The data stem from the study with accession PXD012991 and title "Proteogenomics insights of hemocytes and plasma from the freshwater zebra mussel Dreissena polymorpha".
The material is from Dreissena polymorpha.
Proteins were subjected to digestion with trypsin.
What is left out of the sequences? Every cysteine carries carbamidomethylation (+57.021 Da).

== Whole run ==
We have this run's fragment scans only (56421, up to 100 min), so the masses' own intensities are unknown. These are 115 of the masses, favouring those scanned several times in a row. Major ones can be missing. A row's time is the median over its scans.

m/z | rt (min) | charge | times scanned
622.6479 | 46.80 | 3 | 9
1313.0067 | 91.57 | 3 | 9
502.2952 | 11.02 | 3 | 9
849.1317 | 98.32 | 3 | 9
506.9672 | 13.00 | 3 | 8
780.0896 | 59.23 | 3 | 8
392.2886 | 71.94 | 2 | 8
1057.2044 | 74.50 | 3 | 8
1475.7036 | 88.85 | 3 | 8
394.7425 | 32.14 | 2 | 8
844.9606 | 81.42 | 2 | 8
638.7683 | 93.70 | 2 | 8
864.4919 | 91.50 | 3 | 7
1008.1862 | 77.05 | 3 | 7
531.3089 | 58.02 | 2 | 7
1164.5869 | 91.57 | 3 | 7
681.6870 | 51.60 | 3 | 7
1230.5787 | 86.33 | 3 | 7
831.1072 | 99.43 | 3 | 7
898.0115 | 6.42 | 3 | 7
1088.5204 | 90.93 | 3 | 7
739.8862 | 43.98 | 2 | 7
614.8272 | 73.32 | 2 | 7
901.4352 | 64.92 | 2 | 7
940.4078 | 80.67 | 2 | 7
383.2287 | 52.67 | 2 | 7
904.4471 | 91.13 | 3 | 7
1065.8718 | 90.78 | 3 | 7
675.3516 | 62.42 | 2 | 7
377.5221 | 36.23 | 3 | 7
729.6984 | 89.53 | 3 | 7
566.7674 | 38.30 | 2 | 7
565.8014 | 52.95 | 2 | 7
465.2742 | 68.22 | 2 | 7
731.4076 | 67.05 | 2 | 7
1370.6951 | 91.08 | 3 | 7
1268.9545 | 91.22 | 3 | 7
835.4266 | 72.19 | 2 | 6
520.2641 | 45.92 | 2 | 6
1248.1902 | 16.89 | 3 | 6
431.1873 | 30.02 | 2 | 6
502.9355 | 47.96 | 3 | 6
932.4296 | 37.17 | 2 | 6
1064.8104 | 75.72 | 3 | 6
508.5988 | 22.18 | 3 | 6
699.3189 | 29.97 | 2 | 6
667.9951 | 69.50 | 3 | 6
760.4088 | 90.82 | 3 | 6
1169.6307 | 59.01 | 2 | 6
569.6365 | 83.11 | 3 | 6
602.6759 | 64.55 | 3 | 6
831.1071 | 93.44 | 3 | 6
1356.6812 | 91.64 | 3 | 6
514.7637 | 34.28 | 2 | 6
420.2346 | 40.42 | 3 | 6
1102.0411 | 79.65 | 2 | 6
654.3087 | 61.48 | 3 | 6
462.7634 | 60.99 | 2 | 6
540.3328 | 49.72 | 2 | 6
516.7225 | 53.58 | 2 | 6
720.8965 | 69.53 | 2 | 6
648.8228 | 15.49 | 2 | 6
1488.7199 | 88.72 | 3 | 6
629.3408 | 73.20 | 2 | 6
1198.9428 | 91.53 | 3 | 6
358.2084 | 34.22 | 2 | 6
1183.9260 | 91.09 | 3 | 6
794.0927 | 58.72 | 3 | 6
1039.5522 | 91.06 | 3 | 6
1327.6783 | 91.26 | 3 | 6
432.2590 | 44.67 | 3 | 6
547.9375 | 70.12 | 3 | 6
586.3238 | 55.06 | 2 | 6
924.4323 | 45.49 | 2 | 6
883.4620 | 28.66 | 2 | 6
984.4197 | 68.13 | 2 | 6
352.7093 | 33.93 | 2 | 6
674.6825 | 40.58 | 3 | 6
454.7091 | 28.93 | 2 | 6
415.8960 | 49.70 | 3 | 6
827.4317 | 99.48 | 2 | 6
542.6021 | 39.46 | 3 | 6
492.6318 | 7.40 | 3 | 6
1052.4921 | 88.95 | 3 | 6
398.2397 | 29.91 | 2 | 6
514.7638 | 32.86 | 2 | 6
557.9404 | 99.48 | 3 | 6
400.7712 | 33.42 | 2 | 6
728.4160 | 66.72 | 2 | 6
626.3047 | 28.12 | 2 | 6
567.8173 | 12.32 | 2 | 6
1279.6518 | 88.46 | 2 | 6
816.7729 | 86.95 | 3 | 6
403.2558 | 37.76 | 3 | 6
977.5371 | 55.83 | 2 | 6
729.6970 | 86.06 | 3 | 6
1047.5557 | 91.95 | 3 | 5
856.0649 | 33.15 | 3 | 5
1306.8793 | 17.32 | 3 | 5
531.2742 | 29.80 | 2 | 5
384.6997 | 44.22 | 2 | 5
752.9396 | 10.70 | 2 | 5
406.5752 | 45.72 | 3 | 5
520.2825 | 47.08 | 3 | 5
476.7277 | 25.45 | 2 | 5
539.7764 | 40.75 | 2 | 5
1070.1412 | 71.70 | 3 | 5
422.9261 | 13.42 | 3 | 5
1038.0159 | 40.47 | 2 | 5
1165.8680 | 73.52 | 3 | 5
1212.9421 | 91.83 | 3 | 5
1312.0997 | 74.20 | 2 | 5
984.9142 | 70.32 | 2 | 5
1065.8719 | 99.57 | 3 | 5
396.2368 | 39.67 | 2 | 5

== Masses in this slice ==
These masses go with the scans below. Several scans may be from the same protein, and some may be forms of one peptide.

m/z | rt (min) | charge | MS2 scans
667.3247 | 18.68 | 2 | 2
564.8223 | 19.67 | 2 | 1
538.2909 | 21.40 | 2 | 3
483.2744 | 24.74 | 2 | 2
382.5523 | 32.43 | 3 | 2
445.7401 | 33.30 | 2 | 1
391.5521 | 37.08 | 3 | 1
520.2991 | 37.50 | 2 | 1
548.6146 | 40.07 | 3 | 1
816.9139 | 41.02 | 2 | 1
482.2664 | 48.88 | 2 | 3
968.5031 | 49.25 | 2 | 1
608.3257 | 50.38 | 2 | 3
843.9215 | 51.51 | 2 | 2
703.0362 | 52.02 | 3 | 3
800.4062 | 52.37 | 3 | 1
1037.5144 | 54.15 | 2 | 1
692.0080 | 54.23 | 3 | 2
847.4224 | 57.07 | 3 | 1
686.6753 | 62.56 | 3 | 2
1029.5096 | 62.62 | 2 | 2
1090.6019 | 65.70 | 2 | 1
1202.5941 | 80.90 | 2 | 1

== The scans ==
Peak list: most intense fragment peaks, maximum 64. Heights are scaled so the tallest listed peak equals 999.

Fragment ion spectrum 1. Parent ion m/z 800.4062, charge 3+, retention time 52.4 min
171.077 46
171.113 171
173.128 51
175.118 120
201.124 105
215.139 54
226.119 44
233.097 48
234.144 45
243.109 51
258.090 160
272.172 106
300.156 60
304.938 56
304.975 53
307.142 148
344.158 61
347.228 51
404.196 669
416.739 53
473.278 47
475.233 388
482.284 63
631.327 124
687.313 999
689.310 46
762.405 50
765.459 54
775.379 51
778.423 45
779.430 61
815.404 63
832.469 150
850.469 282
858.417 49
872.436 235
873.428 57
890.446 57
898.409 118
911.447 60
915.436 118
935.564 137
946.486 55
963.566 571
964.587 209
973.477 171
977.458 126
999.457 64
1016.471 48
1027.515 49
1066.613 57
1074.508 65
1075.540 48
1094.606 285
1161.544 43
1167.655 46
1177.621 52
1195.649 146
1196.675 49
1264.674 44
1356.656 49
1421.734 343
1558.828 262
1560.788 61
Peptide matches: {"VGEPRPITIMTSTTGK[+43.0058]PDAPCK": "90%"}
Source protein: Uncharacterized protein (DPMN_118122, A0A9D4JN80)
Fragment annotation: IT internal = 215.14, MT internal = 233.10, PC internal = 258.09, y2 = 307.14, y6^2 = 344.16, y3 = 404.20, b8-H2O^2 = 416.74, b9-H2O^2 = 473.28, y4 = 475.23, b9^2 = 482.28, y6 = 687.31, b15-H2O^2 = 762.41, y14^2 = 775.38, b8-H2O = 832.47, b8 = 850.47, y7 = 858.42, y16-H2O^2 = 873.43, y8-NH3 = 898.41, y8 = 915.44, a9 = 935.56, b9 = 963.57, y9-NH3 = 999.46, y9 = 1016.47, a10 = 1066.61, b10 = 1094.61, a11 = 1167.66, b11-H2O = 1177.62, b11 = 1195.65, b12-H2O = 1264.67

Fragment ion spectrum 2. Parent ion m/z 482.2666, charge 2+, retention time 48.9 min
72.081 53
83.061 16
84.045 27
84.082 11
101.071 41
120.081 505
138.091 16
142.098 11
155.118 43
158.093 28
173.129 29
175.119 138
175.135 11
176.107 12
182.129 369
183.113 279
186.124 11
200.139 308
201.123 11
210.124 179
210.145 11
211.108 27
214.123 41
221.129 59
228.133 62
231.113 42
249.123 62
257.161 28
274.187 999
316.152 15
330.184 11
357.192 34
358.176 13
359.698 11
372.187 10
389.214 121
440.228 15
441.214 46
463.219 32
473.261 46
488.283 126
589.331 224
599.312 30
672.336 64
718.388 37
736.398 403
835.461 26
Peptide matches: {"QVFTVDVR": "99%"}
Source protein: Uncharacterized protein (DPMN_118122, A0A9D4JN80)
Fragment annotation: V immonium = 72.08, Q-NH3 immonium = 84.05, a1 = 101.07, F immonium = 120.08, y1-NH3 = 158.09, TV-CO internal = 173.13, y1 = 175.12, TV-H2O internal = 183.11, a2 = 200.14, TV internal = 201.12, b2-H2O = 210.12, b2-NH3 = 211.11, FT-CO internal = 221.13, b2 = 228.13, FT-H2O internal = 231.11, FT internal = 249.12, y2-NH3 = 257.16, y2 = 274.19, TVD internal = 316.15, b3-H2O = 357.19, b3-NH3 = 358.18, y6-H2O^2 = 359.70, y3-NH3 = 372.19, y3 = 389.21, FTVD internal = 463.22, precursor-H2O^2 = 473.26, y4 = 488.28, y5 = 589.33, b6-H2O = 672.34, y6-H2O = 718.39, y6 = 736.40, y7 = 835.46

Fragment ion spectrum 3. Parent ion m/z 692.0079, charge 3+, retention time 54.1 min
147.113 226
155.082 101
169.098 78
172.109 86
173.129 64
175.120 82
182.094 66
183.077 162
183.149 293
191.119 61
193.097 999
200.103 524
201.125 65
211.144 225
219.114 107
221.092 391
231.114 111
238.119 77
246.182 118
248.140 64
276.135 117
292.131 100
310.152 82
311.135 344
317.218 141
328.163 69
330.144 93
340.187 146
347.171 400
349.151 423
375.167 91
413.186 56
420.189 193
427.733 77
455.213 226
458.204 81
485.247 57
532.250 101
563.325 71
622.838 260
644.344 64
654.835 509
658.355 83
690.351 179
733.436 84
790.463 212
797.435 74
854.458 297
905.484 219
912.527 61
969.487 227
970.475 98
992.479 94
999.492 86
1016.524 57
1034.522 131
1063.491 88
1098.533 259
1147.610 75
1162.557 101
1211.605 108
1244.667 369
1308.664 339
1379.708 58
Peptide matches: {"GYQAQFAPLEDGPHM[+15.9949]VAVK": "99%"}
Source protein: Uncharacterized protein (DPMN_118122, A0A9D4JN80)
Fragment annotation: y1 = 147.11, GP internal = 155.08, AP internal = 169.10, QA-CO internal = 172.11, PL-CO internal = 183.15, FA-CO internal = 191.12, a2 = 193.10, QA internal = 200.10, PL internal = 211.14, FA internal = 219.11, b2 = 221.09, y2 = 246.18, QF-CO internal = 248.14, QF internal = 276.14, YQ internal = 292.13, y3 = 317.22, QAQ internal = 328.16, PLE internal = 340.19, AQF internal = 347.17, b3 = 349.15, b4 = 420.19, y8^2 = 427.73, PLED internal = 455.21, y9^2 = 485.25, y5 = 563.33, y12-CH4SO^2 = 622.84, y12^2 = 654.84, y13-CH4SO^2 = 658.36, y13^2 = 690.35, y7-CH4SO = 733.44, y8-CH4SO = 790.46, y7 = 797.44, y8 = 854.46, y9-CH4SO = 905.48, y9 = 969.49, y10-CH4SO = 1034.52, y10 = 1098.53, y11-CH4SO = 1147.61, y11 = 1211.61, y12-CH4SO = 1244.67, y12 = 1308.66, y13 = 1379.71

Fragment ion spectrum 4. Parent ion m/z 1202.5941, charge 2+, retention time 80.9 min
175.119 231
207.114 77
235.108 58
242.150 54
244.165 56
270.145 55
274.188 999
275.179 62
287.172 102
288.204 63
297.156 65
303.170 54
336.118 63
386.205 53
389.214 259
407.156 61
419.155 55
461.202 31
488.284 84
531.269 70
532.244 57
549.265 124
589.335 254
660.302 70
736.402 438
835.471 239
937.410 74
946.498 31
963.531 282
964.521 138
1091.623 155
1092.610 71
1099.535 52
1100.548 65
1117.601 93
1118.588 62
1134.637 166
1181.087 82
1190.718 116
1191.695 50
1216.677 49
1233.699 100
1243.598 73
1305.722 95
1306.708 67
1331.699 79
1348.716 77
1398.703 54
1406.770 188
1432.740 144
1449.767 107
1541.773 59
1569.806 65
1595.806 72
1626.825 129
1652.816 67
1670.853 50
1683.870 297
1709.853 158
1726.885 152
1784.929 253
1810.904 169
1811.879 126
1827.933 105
Against scan 2, this peptide measures about 1440.65 Da heavier. The peaks in common include scan 2's y1, y2, y3, y4, y5, y6 and y7.
Peptide matches: {"AYGDGLTGGYTDVK[+43.0058]QVFTVDVR": "90%"}
Source protein: Uncharacterized protein (DPMN_118122, A0A9D4JN80)
Fragment annotation: y1 = 175.12, a2 = 207.11, b2 = 235.11, y2 = 274.19, YGD internal = 336.12, DVK[+43.0058] internal = 386.21, y3 = 389.21, b4 = 407.16, y4 = 488.28, y5 = 589.34, b7-H2O = 660.30, y6 = 736.40, y7 = 835.47, b10-H2O = 937.41, y8-NH3 = 946.50, y8 = 963.53, y9-NH3 = 1117.60, y9 = 1134.64, y10-NH3 = 1216.68, y10 = 1233.70, y11-NH3 = 1331.70, y11 = 1348.72, y12-NH3 = 1432.74, y12 = 1449.77, y13-NH3 = 1595.81, y14-NH3 = 1652.82, y15-NH3 = 1709.85, y15 = 1726.89, y16-NH3 = 1810.90, y16 = 1827.93

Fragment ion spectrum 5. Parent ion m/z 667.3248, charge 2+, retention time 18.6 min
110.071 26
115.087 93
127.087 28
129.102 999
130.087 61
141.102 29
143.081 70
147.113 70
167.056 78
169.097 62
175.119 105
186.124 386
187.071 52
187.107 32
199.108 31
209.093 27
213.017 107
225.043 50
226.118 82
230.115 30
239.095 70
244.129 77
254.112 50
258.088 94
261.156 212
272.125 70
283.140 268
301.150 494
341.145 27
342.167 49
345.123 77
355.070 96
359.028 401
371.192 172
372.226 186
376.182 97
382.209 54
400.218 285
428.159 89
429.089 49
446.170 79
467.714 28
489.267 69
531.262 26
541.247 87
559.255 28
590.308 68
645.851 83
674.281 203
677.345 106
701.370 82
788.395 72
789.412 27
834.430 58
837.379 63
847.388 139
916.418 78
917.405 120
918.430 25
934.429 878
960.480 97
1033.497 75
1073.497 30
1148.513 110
Peptide matches: {"GKDVPCSTIDNK": "99%"}
Source protein: Uncharacterized protein (DPMN_118122, A0A9D4JN80)
Fragment annotation: y1-H2O = 129.10, y1-NH3 = 130.09, y1 = 147.11, b2-NH3 = 169.10, b2 = 186.12, y2-NH3 = 244.13, PC internal = 258.09, y2 = 261.16, b3-H2O = 283.14, b3 = 301.15, PCS internal = 345.12, a4 = 372.23, y3 = 376.18, b4-H2O = 382.21, b4 = 400.22, PCST internal = 446.17, y8^2 = 467.71, y4 = 489.27, PCSTI internal = 559.26, y5 = 590.31, PCSTID internal = 674.28, y6 = 677.35, y7 = 837.38, y8-H2O = 916.42, y8-NH3 = 917.41, y8 = 934.43, y9 = 1033.50, b10 = 1073.50

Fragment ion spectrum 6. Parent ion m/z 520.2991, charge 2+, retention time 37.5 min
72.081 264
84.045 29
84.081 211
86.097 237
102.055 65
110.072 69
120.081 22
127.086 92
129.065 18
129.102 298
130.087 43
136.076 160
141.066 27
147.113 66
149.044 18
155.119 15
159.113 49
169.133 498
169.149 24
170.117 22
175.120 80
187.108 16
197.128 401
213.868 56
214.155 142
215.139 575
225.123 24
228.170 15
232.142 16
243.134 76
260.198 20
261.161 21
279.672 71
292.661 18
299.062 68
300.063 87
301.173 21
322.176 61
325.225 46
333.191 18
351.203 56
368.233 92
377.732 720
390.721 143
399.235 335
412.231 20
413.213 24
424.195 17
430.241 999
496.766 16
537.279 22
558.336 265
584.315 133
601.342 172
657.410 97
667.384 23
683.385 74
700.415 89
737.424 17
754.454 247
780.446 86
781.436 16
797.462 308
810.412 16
Peptide matches: {"ELPVK[+43.0058]PTGR": "90%"}
Source protein: Uncharacterized protein (DPMN_118122, A0A9D4JN80)
Fragment annotation: V immonium = 72.08, E-H2O immonium = 84.05, L/I immonium = 86.10, a1 = 102.06, PV-CO internal = 169.13, y1 = 175.12, PV internal = 197.13, a2 = 215.14, b2-H2O = 225.12, y2 = 232.14, b2 = 243.13, y5-NH3^2 = 292.66, y5^2 = 301.17, b3-H2O = 322.18, y3 = 333.19, y7-NH3^2 = 390.72, y7^2 = 399.24, y4-H2O = 412.23, y4-NH3 = 413.21, y4 = 430.24, y5-NH3 = 584.32, y5 = 601.34, y6-NH3 = 683.39, y6 = 700.42, y7-NH3 = 780.45, y7 = 797.46

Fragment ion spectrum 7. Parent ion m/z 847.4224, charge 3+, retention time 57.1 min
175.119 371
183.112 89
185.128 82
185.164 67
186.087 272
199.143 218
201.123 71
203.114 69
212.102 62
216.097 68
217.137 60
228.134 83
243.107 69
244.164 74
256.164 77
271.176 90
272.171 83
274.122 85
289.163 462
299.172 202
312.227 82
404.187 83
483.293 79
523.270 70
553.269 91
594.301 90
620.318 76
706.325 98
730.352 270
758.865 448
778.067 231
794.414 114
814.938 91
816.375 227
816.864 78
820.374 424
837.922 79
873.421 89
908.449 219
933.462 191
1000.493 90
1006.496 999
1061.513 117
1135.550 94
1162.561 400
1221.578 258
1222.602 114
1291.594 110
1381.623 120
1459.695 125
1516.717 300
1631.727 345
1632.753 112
Peptide matches: {"GAGQGGLALAIDGPAETQINCK[+14.0157]DNR": "65%", "GAGQGGLALAIDGPAETQINCKD[+14.0157]NR": "20%"}
Too few site-determining ions to place the modification firmly.
Source protein: Uncharacterized protein (DPMN_118122, A0A9D4JN80)
Fragment annotation (first sequence): y1 = 175.12, LA internal = 185.13, b3 = 186.09, IN internal = 228.13, GQG internal = 243.11, ALA internal = 256.16, y2 = 289.16, GGLA internal = 299.17, y3 = 404.19, b7-H2O = 523.27, b8-H2O = 594.30, y5 = 706.33, y12^2 = 730.35, y13^2 = 758.87, y14^2 = 816.38, y6 = 820.37, y16^2 = 908.45, y7 = 933.46, y18^2 = 1000.49, y8 = 1061.51, y9 = 1162.56, y10 = 1291.59, y12 = 1459.70, y13 = 1516.72, y14 = 1631.73

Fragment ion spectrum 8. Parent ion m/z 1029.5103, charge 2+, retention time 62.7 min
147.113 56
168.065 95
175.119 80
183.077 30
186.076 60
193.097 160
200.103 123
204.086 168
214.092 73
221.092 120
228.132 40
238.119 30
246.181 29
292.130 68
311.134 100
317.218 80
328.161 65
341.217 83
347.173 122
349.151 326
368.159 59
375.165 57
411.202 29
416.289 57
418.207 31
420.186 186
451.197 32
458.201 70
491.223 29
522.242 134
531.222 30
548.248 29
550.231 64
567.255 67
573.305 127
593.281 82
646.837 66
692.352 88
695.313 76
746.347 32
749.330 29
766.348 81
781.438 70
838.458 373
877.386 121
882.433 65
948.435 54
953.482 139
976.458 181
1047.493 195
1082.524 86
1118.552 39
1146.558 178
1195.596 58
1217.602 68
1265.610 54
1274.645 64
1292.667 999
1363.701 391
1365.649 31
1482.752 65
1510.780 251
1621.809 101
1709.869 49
Against scan 3, the neutral mass is about 16.00 Da lighter. Recurring here: scan 3's b2, b3, b4, y1, y2 and y3. Shifted by that mass: scan 3's y7 to 781.44, y8 to 838.46, y9 to 953.48, y10 to 1082.52, y12 to 1292.67.
Peptide matches: {"GYQAQFAPLEDGPHMVAVK": "99%"}
Source protein: Uncharacterized protein (DPMN_118122, A0A9D4JN80)
Fragment annotation: y1 = 147.11, a2 = 193.10, QA internal = 200.10, b2 = 221.09, y2 = 246.18, YQ internal = 292.13, y3 = 317.22, QAQ internal = 328.16, AQF internal = 347.17, b3 = 349.15, y4 = 416.29, AQFA internal = 418.21, b4 = 420.19, YQAQ internal = 491.22, b5-NH3 = 531.22, b5 = 548.25, y12^2 = 646.84, b6 = 695.31, b7-NH3 = 749.33, b7 = 766.35, y7 = 781.44, y8 = 838.46, y9 = 953.48, y10 = 1082.52, y12-H2O = 1274.65, y12 = 1292.67, y13 = 1363.70, y14 = 1510.78, y15-NH3 = 1621.81, y16 = 1709.87

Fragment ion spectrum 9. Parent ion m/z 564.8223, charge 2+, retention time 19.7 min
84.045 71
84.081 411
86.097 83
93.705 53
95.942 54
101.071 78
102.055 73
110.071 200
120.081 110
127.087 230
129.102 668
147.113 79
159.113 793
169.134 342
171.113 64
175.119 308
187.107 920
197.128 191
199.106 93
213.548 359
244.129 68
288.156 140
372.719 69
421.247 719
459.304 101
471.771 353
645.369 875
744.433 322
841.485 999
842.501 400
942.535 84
Peptide matches: {"SVTPVGEGKVR": "99%"}
Source protein: Uncharacterized protein (DPMN_118122, A0A9D4JN80)
Fragment annotation: E-H2O immonium = 84.05, K-NH3 immonium = 84.08, E immonium = 102.06, a2 = 159.11, PV-CO internal = 169.13, TP-CO internal = 171.11, y1 = 175.12, b2 = 187.11, PV internal = 197.13, TP internal = 199.11, b3 = 288.16, y7^2 = 372.72, y8^2 = 421.25, y4 = 459.30, y9^2 = 471.77, y6 = 645.37, y7 = 744.43, y8 = 841.49, y9 = 942.54

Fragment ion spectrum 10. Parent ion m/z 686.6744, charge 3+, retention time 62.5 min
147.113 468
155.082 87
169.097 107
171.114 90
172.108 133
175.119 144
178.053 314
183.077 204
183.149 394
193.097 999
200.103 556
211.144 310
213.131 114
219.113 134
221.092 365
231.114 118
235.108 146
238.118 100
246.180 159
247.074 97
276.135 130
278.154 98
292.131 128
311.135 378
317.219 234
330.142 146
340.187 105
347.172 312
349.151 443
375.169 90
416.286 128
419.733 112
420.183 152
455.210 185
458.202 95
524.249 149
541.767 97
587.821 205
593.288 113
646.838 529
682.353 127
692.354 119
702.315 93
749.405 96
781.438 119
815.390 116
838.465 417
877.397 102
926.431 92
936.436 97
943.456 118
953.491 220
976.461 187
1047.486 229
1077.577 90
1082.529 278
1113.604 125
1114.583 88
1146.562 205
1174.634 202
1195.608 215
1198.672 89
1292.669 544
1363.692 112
The same neutral mass as scan 8, in a different charge state and at about the same time. Recurring here: scan 8's y4, y7, y8, y9, y10, y12, y12^2 and y13.
Peptide matches: {"GYQAQFAPLEDGPHMVAVK": "99%"}
Source protein: Uncharacterized protein (DPMN_118122, A0A9D4JN80)
Fragment annotation: y1 = 147.11, GP internal = 155.08, AP internal = 169.10, VA internal = 171.11, QA-CO internal = 172.11, PL-CO internal = 183.15, a2 = 193.10, QA internal = 200.10, PL internal = 211.14, FA internal = 219.11, b2 = 221.09, MV internal = 231.11, y2 = 246.18, QF internal = 276.14, YQ internal = 292.13, y3 = 317.22, PLE internal = 340.19, AQF internal = 347.17, b3 = 349.15, y4 = 416.29, y8^2 = 419.73, b4 = 420.18, PLED internal = 455.21, y10^2 = 541.77, y12^2 = 646.84, y13^2 = 682.35, y7 = 781.44, y8 = 838.47, y9 = 953.49, y10 = 1082.53, y11 = 1195.61, y12 = 1292.67, y13 = 1363.69

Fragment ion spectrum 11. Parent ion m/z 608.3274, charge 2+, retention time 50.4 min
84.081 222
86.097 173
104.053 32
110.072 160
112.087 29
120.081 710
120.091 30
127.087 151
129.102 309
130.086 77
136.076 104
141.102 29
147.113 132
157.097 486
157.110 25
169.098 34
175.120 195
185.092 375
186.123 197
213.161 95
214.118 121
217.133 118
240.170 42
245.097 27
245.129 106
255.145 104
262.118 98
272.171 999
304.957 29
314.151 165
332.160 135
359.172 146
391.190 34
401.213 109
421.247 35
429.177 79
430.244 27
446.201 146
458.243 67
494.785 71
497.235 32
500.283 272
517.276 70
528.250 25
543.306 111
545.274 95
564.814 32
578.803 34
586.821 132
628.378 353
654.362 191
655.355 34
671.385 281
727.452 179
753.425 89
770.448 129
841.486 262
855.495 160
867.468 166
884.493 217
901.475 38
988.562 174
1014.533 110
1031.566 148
Peptide matches: {"SPFNVK[+43.0058]VEPR": "90%"}
Source protein: Uncharacterized protein (DPMN_118122, A0A9D4JN80)
Fragment annotation: R-NH3 immonium = 112.09, F immonium = 120.08, a2 = 157.10, y1-H2O = 157.11, y1 = 175.12, b2 = 185.09, NV-CO internal = 186.12, NV internal = 214.12, PF-CO internal = 217.13, PF internal = 245.13, y2-NH3 = 255.15, FN internal = 262.12, y2 = 272.17, b3-H2O = 314.15, b3 = 332.16, PFN internal = 359.17, y3 = 401.21, b4-NH3 = 429.18, b4 = 446.20, PFNV internal = 458.24, y4 = 500.28, a5 = 517.28, b5-NH3 = 528.25, b5 = 545.27, y9^2 = 564.81, y5-NH3 = 654.36, y5 = 671.39, y6-NH3 = 753.43, y6 = 770.45, y7-NH3 = 867.47, y7 = 884.49, y8-NH3 = 1014.53, y8 = 1031.57

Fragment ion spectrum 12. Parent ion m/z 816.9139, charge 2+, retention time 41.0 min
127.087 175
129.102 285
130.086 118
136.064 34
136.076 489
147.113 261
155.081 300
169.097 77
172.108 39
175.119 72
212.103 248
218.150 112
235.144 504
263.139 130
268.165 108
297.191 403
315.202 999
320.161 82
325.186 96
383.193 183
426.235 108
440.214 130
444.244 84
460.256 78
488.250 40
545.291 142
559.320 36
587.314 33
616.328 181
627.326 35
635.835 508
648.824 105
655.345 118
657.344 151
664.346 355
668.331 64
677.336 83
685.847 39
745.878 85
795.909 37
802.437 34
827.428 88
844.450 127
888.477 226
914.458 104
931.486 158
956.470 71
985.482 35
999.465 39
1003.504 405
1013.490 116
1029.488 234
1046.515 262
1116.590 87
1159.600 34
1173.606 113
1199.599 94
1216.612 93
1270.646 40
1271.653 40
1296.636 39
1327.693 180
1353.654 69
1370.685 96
Peptide matches: {"VYGPGLDSGK[+43.0058]ATEPAK": "90%"}
Source protein: Uncharacterized protein (DPMN_118122, A0A9D4JN80)
Fragment annotation: GP-CO internal = 127.09, y1-H2O = 129.10, y1-NH3 = 130.09, Y immonium = 136.08, y1 = 147.11, GP internal = 155.08, PA internal = 169.10, GPG internal = 212.10, y2 = 218.15, a2 = 235.14, b2 = 263.14, PGL internal = 268.17, y3-H2O = 297.19, y3 = 315.20, b3 = 320.16, GPGL internal = 325.19, PGLD internal = 383.19, y4-H2O = 426.24, y4 = 444.24, y5 = 545.29, a6 = 559.32, b6 = 587.31, y6 = 616.33, y13-NH3^2 = 648.82, y13^2 = 657.34, y14-NH3^2 = 677.34, y14^2 = 685.85, y8-NH3 = 827.43, y8 = 844.45, y9-NH3 = 914.46, y9 = 931.49, y10-NH3 = 1029.49, y10 = 1046.52, y11 = 1159.60, y12-NH3 = 1199.60, y12 = 1216.61, y13-NH3 = 1296.64, y14-NH3 = 1353.65, y14 = 1370.69

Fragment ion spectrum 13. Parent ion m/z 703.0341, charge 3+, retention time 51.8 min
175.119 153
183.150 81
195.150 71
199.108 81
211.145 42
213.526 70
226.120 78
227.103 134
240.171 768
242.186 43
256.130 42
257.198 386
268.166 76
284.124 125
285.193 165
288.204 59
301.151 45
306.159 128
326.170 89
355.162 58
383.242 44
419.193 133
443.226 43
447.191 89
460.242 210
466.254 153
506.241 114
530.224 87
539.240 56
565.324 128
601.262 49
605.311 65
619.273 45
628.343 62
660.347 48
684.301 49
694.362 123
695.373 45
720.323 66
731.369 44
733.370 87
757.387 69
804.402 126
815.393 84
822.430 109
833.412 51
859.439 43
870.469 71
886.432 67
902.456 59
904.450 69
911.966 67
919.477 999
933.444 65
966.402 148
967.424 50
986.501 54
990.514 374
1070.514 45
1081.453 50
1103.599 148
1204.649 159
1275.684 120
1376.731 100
Peptide matches: {"K[+43.0058]IPEGYTATLAPQEVGPHR": "50%", "[+43.0058]-KIPEGYTATLAPQEVGPHR": "40%"}
Too few site-determining ions to place the modification firmly.
Source protein: Uncharacterized protein (DPMN_118122, A0A9D4JN80)
Fragment annotation (first sequence): y1 = 175.12, IP-CO internal = 183.15, PE-CO internal = 199.11, IP internal = 211.15, PQ internal = 226.12, PE internal = 227.10, a2 = 257.20, b2-NH3 = 268.17, PEG internal = 284.12, b2 = 285.19, PQE internal = 355.16, b8-H2O^2 = 443.23, PEGY internal = 447.19, y8^2 = 460.24, y4 = 466.25, y5 = 565.32, PEGYTA internal = 619.27, y6 = 694.36, b6 = 731.37, b7-NH3 = 815.39, y7 = 822.43, b8-NH3 = 886.43, y8-NH3 = 902.46, y17^2 = 911.97, y8 = 919.48, b9-H2O = 986.50, y9 = 990.51, y10 = 1103.60, y11 = 1204.65, y12 = 1275.68, y13 = 1376.73

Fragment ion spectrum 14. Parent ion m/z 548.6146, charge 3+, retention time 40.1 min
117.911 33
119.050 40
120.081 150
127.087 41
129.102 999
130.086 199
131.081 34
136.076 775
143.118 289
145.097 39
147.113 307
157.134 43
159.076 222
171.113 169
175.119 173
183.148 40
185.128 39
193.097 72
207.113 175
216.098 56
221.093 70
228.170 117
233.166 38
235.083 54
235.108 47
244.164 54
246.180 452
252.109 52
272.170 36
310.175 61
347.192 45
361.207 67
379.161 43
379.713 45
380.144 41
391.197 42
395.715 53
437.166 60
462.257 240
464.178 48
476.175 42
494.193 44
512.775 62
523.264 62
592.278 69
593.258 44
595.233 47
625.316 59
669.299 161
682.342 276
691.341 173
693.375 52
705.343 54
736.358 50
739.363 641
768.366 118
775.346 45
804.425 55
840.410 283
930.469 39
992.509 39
Peptide matches: {"VKAYGDGLTGGYTDVK": "99%"}
Source protein: Uncharacterized protein (DPMN_118122, A0A9D4JN80)
Fragment annotation: y1-H2O = 129.10, y1-NH3 = 130.09, TG-CO internal = 131.08, Y immonium = 136.08, GL-CO internal = 143.12, y1 = 147.11, TG internal = 159.08, GL internal = 171.11, YG-CO internal = 193.10, AY-CO internal = 207.11, TGG internal = 216.10, YG internal = 221.09, b2 = 228.17, AY internal = 235.11, y2 = 246.18, y3 = 361.21, TGGY internal = 379.16, YTD internal = 380.14, GYTD internal = 437.17, y4 = 462.26, y5 = 625.32, y6 = 682.34, b7 = 691.34, y7 = 739.36, b8 = 804.43, y8 = 840.41, y10-H2O = 992.51

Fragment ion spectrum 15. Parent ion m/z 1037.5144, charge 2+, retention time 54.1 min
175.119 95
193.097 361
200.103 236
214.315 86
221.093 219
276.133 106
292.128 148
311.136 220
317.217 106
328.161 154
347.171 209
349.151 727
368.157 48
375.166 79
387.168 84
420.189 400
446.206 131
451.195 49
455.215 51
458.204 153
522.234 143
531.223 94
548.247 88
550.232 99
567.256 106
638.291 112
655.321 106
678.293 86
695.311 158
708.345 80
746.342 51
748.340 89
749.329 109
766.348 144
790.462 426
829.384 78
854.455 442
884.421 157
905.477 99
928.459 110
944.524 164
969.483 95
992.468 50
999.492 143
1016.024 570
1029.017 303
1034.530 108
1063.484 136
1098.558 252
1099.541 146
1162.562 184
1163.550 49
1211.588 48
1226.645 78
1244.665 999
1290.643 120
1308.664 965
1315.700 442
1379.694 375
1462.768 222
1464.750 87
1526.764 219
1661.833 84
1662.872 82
Same neutral mass as scan 3, at another charge and at about the same time. The peaks in common include scan 3's b2, b3, b4, y3, y8, y9, y12 and y13.
Peptide matches: {"GYQAQFAPLEDGPHM[+15.9949]VAVK": "90%"}
Source protein: Uncharacterized protein (DPMN_118122, A0A9D4JN80)
Fragment annotation: a2 = 193.10, b2 = 221.09, y3 = 317.22, QAQ internal = 328.16, AQF internal = 347.17, b3 = 349.15, b4 = 420.19, PLED internal = 455.22, b5-NH3 = 531.22, b5 = 548.25, b6-NH3 = 678.29, b6 = 695.31, b7-H2O = 748.34, b7-NH3 = 749.33, b7 = 766.35, y8-CH4SO = 790.46, y8 = 854.46, y9-CH4SO = 905.48, y9 = 969.48, y10-CH4SO = 1034.53, y12-CH4SO = 1244.67, y12-H2O = 1290.64, y12 = 1308.66, y13-CH4SO = 1315.70, y13 = 1379.69, y14-CH4SO = 1462.77, y14 = 1526.76

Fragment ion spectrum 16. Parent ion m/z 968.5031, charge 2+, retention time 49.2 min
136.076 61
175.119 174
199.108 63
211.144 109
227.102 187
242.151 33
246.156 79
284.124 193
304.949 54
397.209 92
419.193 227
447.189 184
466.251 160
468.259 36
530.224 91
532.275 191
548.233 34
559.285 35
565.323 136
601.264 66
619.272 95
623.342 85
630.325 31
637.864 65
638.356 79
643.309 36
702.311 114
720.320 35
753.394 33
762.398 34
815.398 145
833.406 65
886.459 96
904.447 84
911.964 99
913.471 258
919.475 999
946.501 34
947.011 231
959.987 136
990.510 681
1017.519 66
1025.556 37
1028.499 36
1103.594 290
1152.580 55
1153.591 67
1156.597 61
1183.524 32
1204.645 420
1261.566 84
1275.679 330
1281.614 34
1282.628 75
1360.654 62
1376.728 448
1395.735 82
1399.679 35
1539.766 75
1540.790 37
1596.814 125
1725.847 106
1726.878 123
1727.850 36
Peptide matches: {"IPEGYTATLAPQEVGPHR": "99%"}
Source protein: Uncharacterized protein (DPMN_118122, A0A9D4JN80)
Fragment annotation: Y immonium = 136.08, y1 = 175.12, PE-CO internal = 199.11, b2 = 211.14, PE internal = 227.10, PEG internal = 284.12, b4 = 397.21, PEGY internal = 447.19, y4 = 466.25, PEGYT internal = 548.23, y5 = 565.32, PEGYTA internal = 619.27, b6-H2O = 643.31, b8-H2O = 815.40, b8 = 833.41, y17^2 = 911.96, y8 = 919.48, precursor-NH3^2 = 959.99, y9 = 990.51, b10 = 1017.52, y10 = 1103.59, y11 = 1204.65, y12 = 1275.68, y13 = 1376.73, y15 = 1596.81, y16 = 1725.85

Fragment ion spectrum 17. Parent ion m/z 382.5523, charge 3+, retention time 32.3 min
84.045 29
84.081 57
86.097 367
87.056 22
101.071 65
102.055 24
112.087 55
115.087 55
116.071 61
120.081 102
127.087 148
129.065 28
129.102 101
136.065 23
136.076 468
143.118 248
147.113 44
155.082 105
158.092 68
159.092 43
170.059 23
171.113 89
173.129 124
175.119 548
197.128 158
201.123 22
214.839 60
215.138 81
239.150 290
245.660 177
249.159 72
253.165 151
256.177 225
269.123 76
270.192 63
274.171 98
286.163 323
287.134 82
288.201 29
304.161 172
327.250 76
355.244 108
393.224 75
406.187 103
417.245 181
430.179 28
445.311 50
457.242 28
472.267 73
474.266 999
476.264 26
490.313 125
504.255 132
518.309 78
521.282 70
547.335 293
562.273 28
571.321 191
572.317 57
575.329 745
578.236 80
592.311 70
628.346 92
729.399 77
Peptide matches: {"VRVYGPGLER": "99%"}
Source protein: Uncharacterized protein (DPMN_118122, A0A9D4JN80)
Fragment annotation: E-H2O immonium = 84.05, L/I immonium = 86.10, E immonium = 102.06, R-NH3 immonium = 112.09, b2-NH3^2 = 120.08, GP-CO internal = 127.09, Y immonium = 136.08, GL-CO internal = 143.12, GP internal = 155.08, y1-NH3 = 158.09, GL internal = 171.11, y1 = 175.12, b2-NH3 = 239.15, b2 = 256.18, y5^2 = 286.16, y2-NH3 = 287.13, y2 = 304.16, a3 = 327.25, b3 = 355.24, y3 = 417.25, y4-NH3 = 457.24, y4 = 474.27, RVYG internal = 476.26, a4 = 490.31, b4 = 518.31, a5 = 547.34, y5 = 571.32, b5 = 575.33, y6 = 628.35, b7 = 729.40

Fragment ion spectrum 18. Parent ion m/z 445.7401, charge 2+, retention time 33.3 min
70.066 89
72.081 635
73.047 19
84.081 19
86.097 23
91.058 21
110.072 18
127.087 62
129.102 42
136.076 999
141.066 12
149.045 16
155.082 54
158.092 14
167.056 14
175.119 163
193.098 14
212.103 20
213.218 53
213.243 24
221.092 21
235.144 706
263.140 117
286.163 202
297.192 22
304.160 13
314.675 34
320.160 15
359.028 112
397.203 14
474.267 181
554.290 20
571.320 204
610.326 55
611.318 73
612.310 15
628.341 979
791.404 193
Against scan 17, the neutral mass is about 255.17 Da lighter. Recurring here: that scan's y1, y2, y4, y5, y5^2 and y6. Shifted by that mass: scan 17's b4 to 263.14 (b2 here), b5 to 320.16 (b3 here).
Peptide matches: {"VYGPGLER": "99%"}
Source protein: Uncharacterized protein (DPMN_118122, A0A9D4JN80)
Fragment annotation: P immonium = 70.07, V immonium = 72.08, L/I immonium = 86.10, GP-CO internal = 127.09, Y immonium = 136.08, GP internal = 155.08, y1-NH3 = 158.09, y1 = 175.12, YG-CO internal = 193.10, GPG internal = 212.10, YG internal = 221.09, a2 = 235.14, b2 = 263.14, y5^2 = 286.16, y2 = 304.16, y6^2 = 314.68, b3 = 320.16, y4 = 474.27, y5-NH3 = 554.29, y5 = 571.32, y6-H2O = 610.33, y6-NH3 = 611.32, y6 = 628.34, y7 = 791.40

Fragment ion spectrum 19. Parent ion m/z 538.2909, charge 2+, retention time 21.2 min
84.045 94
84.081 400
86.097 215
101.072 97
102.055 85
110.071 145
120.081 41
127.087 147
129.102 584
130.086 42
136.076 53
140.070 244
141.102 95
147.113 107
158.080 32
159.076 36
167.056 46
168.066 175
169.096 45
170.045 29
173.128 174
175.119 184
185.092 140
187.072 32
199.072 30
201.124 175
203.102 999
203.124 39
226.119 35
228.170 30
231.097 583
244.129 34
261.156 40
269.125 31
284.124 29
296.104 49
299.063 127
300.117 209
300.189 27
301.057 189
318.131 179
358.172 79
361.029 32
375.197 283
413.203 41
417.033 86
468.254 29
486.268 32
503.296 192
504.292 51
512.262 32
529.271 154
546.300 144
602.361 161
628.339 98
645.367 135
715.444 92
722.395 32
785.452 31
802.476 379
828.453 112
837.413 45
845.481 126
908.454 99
Peptide matches: {"TESLVK[+43.0058]NNK": "90%"}
Source protein: Uncharacterized protein (DPMN_118122, A0A9D4JN80)
Fragment annotation: E-H2O immonium = 84.05, K-NH3 immonium = 84.08, L/I immonium = 86.10, E immonium = 102.06, y1-H2O = 129.10, y1-NH3 = 130.09, y1 = 147.11, SL-CO internal = 173.13, SL internal = 201.12, a2 = 203.10, b2 = 231.10, y2-NH3 = 244.13, y2 = 261.16, b3-H2O = 300.12, SLV internal = 300.19, b3 = 318.13, y3-NH3 = 358.17, y3 = 375.20, b4-H2O = 413.20, y4-NH3 = 529.27, y4 = 546.30, y5-NH3 = 628.34, y5 = 645.37, y7-NH3 = 828.45, y7 = 845.48

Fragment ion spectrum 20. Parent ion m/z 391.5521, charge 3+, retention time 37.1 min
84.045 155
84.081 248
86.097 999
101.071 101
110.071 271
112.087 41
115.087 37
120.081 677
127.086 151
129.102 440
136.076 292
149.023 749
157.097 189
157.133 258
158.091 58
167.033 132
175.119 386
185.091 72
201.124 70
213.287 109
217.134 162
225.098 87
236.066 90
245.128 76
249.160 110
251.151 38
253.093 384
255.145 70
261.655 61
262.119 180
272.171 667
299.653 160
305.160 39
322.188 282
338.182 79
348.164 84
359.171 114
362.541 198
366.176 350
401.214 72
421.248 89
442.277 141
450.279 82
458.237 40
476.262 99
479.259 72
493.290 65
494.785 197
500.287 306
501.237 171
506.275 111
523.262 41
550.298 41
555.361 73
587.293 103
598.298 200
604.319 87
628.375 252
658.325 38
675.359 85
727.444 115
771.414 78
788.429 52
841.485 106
Compared with scan 11, the neutral mass is about 43.01 Da lighter. Shared peaks include that scan's b2, y1, y2, y3 and y4. Moved by the same mass: scan 11's y5 to 628.38, y6 to 727.44, y7 to 841.49.
Peptide matches: {"SPFNVKVEPR": "99%"}
Source protein: Uncharacterized protein (DPMN_118122, A0A9D4JN80)
Fragment annotation: E-H2O immonium = 84.05, K-NH3 immonium = 84.08, R-NH3 immonium = 112.09, F immonium = 120.08, a2 = 157.10, y1-NH3 = 158.09, y1 = 175.12, b2 = 185.09, y2-NH3 = 255.15, y2 = 272.17, PFN internal = 359.17, y9^3 = 362.54, y3 = 401.21, y7^2 = 421.25, PFNV internal = 458.24, y8^2 = 494.79, y4 = 500.29, y5 = 628.38, y6 = 727.44, y7 = 841.49

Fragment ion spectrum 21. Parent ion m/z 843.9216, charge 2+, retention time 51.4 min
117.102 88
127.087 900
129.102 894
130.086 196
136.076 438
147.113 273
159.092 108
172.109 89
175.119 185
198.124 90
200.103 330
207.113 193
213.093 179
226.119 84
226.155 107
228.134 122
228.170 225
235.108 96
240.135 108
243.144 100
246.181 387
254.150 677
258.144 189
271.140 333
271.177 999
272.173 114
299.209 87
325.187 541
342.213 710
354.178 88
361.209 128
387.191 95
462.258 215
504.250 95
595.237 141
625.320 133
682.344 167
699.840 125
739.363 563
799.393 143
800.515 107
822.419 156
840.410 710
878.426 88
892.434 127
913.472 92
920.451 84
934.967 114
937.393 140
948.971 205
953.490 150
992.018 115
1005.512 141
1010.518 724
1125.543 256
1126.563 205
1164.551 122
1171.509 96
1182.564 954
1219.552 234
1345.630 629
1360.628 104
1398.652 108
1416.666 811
Relative to scan 14, this peptide measures about 43.01 Da heavier. The peaks in common include scan 14's y1, y2, y3, y4, y5, y6, y7 and y8. Moved by the same mass: scan 14's b2 to 271.18.
Peptide matches: {"VK[+43.0058]AYGDGLTGGYTDVK": "85%"}
Source protein: Uncharacterized protein (DPMN_118122, A0A9D4JN80)
Fragment annotation: y1-H2O = 129.10, y1-NH3 = 130.09, Y immonium = 136.08, y1 = 147.11, AY-CO internal = 207.11, y2-H2O = 228.17, AY internal = 235.11, K[+43.0058]A internal = 243.14, y2 = 246.18, b2-NH3 = 254.15, b2 = 271.18, b3-NH3 = 325.19, b3 = 342.21, y3 = 361.21, DGLT internal = 387.19, y4 = 462.26, y5 = 625.32, y6 = 682.34, y7 = 739.36, y8 = 840.41, y9 = 953.49, y10 = 1010.52, y11 = 1125.54, y12-H2O = 1164.55, y12 = 1182.56, y13 = 1345.63, y14-H2O = 1398.65, y14 = 1416.67

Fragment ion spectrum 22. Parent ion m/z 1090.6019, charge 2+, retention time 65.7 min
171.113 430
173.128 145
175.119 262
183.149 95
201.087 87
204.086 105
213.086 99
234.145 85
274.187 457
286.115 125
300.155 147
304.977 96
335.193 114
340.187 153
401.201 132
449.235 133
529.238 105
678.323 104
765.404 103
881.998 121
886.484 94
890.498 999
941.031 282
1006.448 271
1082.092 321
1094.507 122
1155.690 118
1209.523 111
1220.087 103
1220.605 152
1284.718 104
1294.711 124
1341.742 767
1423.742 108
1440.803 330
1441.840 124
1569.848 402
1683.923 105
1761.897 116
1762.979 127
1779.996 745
Peptide matches: {"GLETPIEVGEIRPVQINTSK": "99%"}
Source protein: Uncharacterized protein (DPMN_118122, A0A9D4JN80)
Fragment annotation: b2 = 171.11, y2 = 234.15, b3 = 300.16, y3 = 335.19, PIE internal = 340.19, b4 = 401.20, y4 = 449.24, y16-NH3^2 = 882.00, y8 = 886.48, y16^2 = 890.50, y17^2 = 941.03, precursor-NH3^2 = 1082.09, y10 = 1155.69, y11 = 1284.72, b12 = 1294.71, y12 = 1341.74, y13 = 1440.80, y14 = 1569.85, y16-NH3 = 1762.98, y16 = 1780.00

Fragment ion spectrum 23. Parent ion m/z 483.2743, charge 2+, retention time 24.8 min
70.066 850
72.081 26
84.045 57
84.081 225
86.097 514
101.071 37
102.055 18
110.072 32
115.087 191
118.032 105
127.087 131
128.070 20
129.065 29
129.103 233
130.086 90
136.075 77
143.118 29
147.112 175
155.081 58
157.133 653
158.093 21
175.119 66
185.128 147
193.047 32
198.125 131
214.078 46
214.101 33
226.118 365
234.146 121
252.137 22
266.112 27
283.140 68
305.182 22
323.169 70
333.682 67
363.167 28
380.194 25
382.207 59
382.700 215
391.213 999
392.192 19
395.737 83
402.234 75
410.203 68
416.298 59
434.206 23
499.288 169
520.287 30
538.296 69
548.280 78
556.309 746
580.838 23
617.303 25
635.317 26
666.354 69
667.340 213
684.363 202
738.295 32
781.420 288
Peptide matches: {"AIPQGPPASK": "99%"}
Source protein: Uncharacterized protein (DPMN_118122, A0A9D4JN80)
Fragment annotation: P immonium = 70.07, Q-NH3 immonium = 84.05, K-NH3 immonium = 84.08, L/I immonium = 86.10, Q immonium = 101.07, GP-CO internal = 127.09, y1-H2O = 129.10, y1-NH3 = 130.09, y1 = 147.11, GP internal = 155.08, a2 = 157.13, b2 = 185.13, PQ-CO internal = 198.13, PQ internal = 226.12, y2 = 234.15, GPP internal = 252.14, PQG internal = 283.14, y3 = 305.18, GPPA internal = 323.17, y7-H2O^2 = 333.68, PQGP internal = 380.19, y8-H2O^2 = 382.21, y8-NH3^2 = 382.70, y8^2 = 391.21, y4 = 402.23, y5 = 499.29, y6-H2O = 538.30, PQGPPA internal = 548.28, y6 = 556.31, y7-H2O = 666.35, y7-NH3 = 667.34, y7 = 684.36, y8 = 781.42

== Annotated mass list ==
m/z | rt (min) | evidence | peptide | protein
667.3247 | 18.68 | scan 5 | GKDVPCSTIDNK | Uncharacterized protein (A0A9D4JN80)
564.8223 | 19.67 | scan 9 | SVTPVGEGKVR | Uncharacterized protein (A0A9D4JN80)
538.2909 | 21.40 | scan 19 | TESLVK[+43.0058]NNK | Uncharacterized protein (A0A9D4JN80)
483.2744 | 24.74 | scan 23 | AIPQGPPASK | Uncharacterized protein (A0A9D4JN80)
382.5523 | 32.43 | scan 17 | VRVYGPGLER | Uncharacterized protein (A0A9D4JN80)
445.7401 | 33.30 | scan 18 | VYGPGLER | Uncharacterized protein (A0A9D4JN80)
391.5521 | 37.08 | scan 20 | SPFNVKVEPR | Uncharacterized protein (A0A9D4JN80)
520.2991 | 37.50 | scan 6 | ELPVK[+43.0058]PTGR | Uncharacterized protein (A0A9D4JN80)
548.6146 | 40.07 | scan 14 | VKAYGDGLTGGYTDVK | Uncharacterized protein (A0A9D4JN80)
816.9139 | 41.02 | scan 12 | VYGPGLDSGK[+43.0058]ATEPAK | Uncharacterized protein (A0A9D4JN80)
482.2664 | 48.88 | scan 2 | QVFTVDVR | Uncharacterized protein (A0A9D4JN80)
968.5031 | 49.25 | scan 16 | IPEGYTATLAPQEVGPHR | Uncharacterized protein (A0A9D4JN80)
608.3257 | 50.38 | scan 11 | SPFNVK[+43.0058]VEPR | Uncharacterized protein (A0A9D4JN80)
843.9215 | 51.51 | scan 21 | VK[+43.0058]AYGDGLTGGYTDVK | Uncharacterized protein (A0A9D4JN80)
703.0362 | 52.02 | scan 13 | K[+43.0058]IPEGYTATLAPQEVGPHR (site uncertain) | Uncharacterized protein (A0A9D4JN80)
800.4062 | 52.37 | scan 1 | VGEPRPITIMTSTTGK[+43.0058]PDAPCK | Uncharacterized protein (A0A9D4JN80)
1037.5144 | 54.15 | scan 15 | GYQAQFAPLEDGPHM[+15.9949]VAVK | Uncharacterized protein (A0A9D4JN80)
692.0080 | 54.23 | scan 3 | GYQAQFAPLEDGPHM[+15.9949]VAVK | Uncharacterized protein (A0A9D4JN80)
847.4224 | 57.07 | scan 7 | GAGQGGLALAIDGPAETQINCK[+14.0157]DNR (site uncertain) | Uncharacterized protein (A0A9D4JN80)
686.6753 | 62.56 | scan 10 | GYQAQFAPLEDGPHMVAVK | Uncharacterized protein (A0A9D4JN80)
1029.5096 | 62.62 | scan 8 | GYQAQFAPLEDGPHMVAVK | Uncharacterized protein (A0A9D4JN80)
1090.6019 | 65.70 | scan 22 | GLETPIEVGEIRPVQINTSK | Uncharacterized protein (A0A9D4JN80)
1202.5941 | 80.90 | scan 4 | AYGDGLTGGYTDVK[+43.0058]QVFTVDVR | Uncharacterized protein (A0A9D4JN80)

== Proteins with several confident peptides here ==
- Scans 1, 2, 3, 4, 5, 6, 7, 8, 9, 10, 11, 12, 13, 14, 15, 16, 17, 18, 19, 20, 21, 22 and 23: 18 peptides of Uncharacterized protein (DPMN_118122, A0A9D4JN80). These scans cover residues 587-598, 2110-2129, 2186-2195, 2212-2233, 2250-2268, 2340-2367, 2382-2391, 2394-2409, 2488-2497, 2513-2523, 2534-2542 and 2587-2635 of its 3838 residues.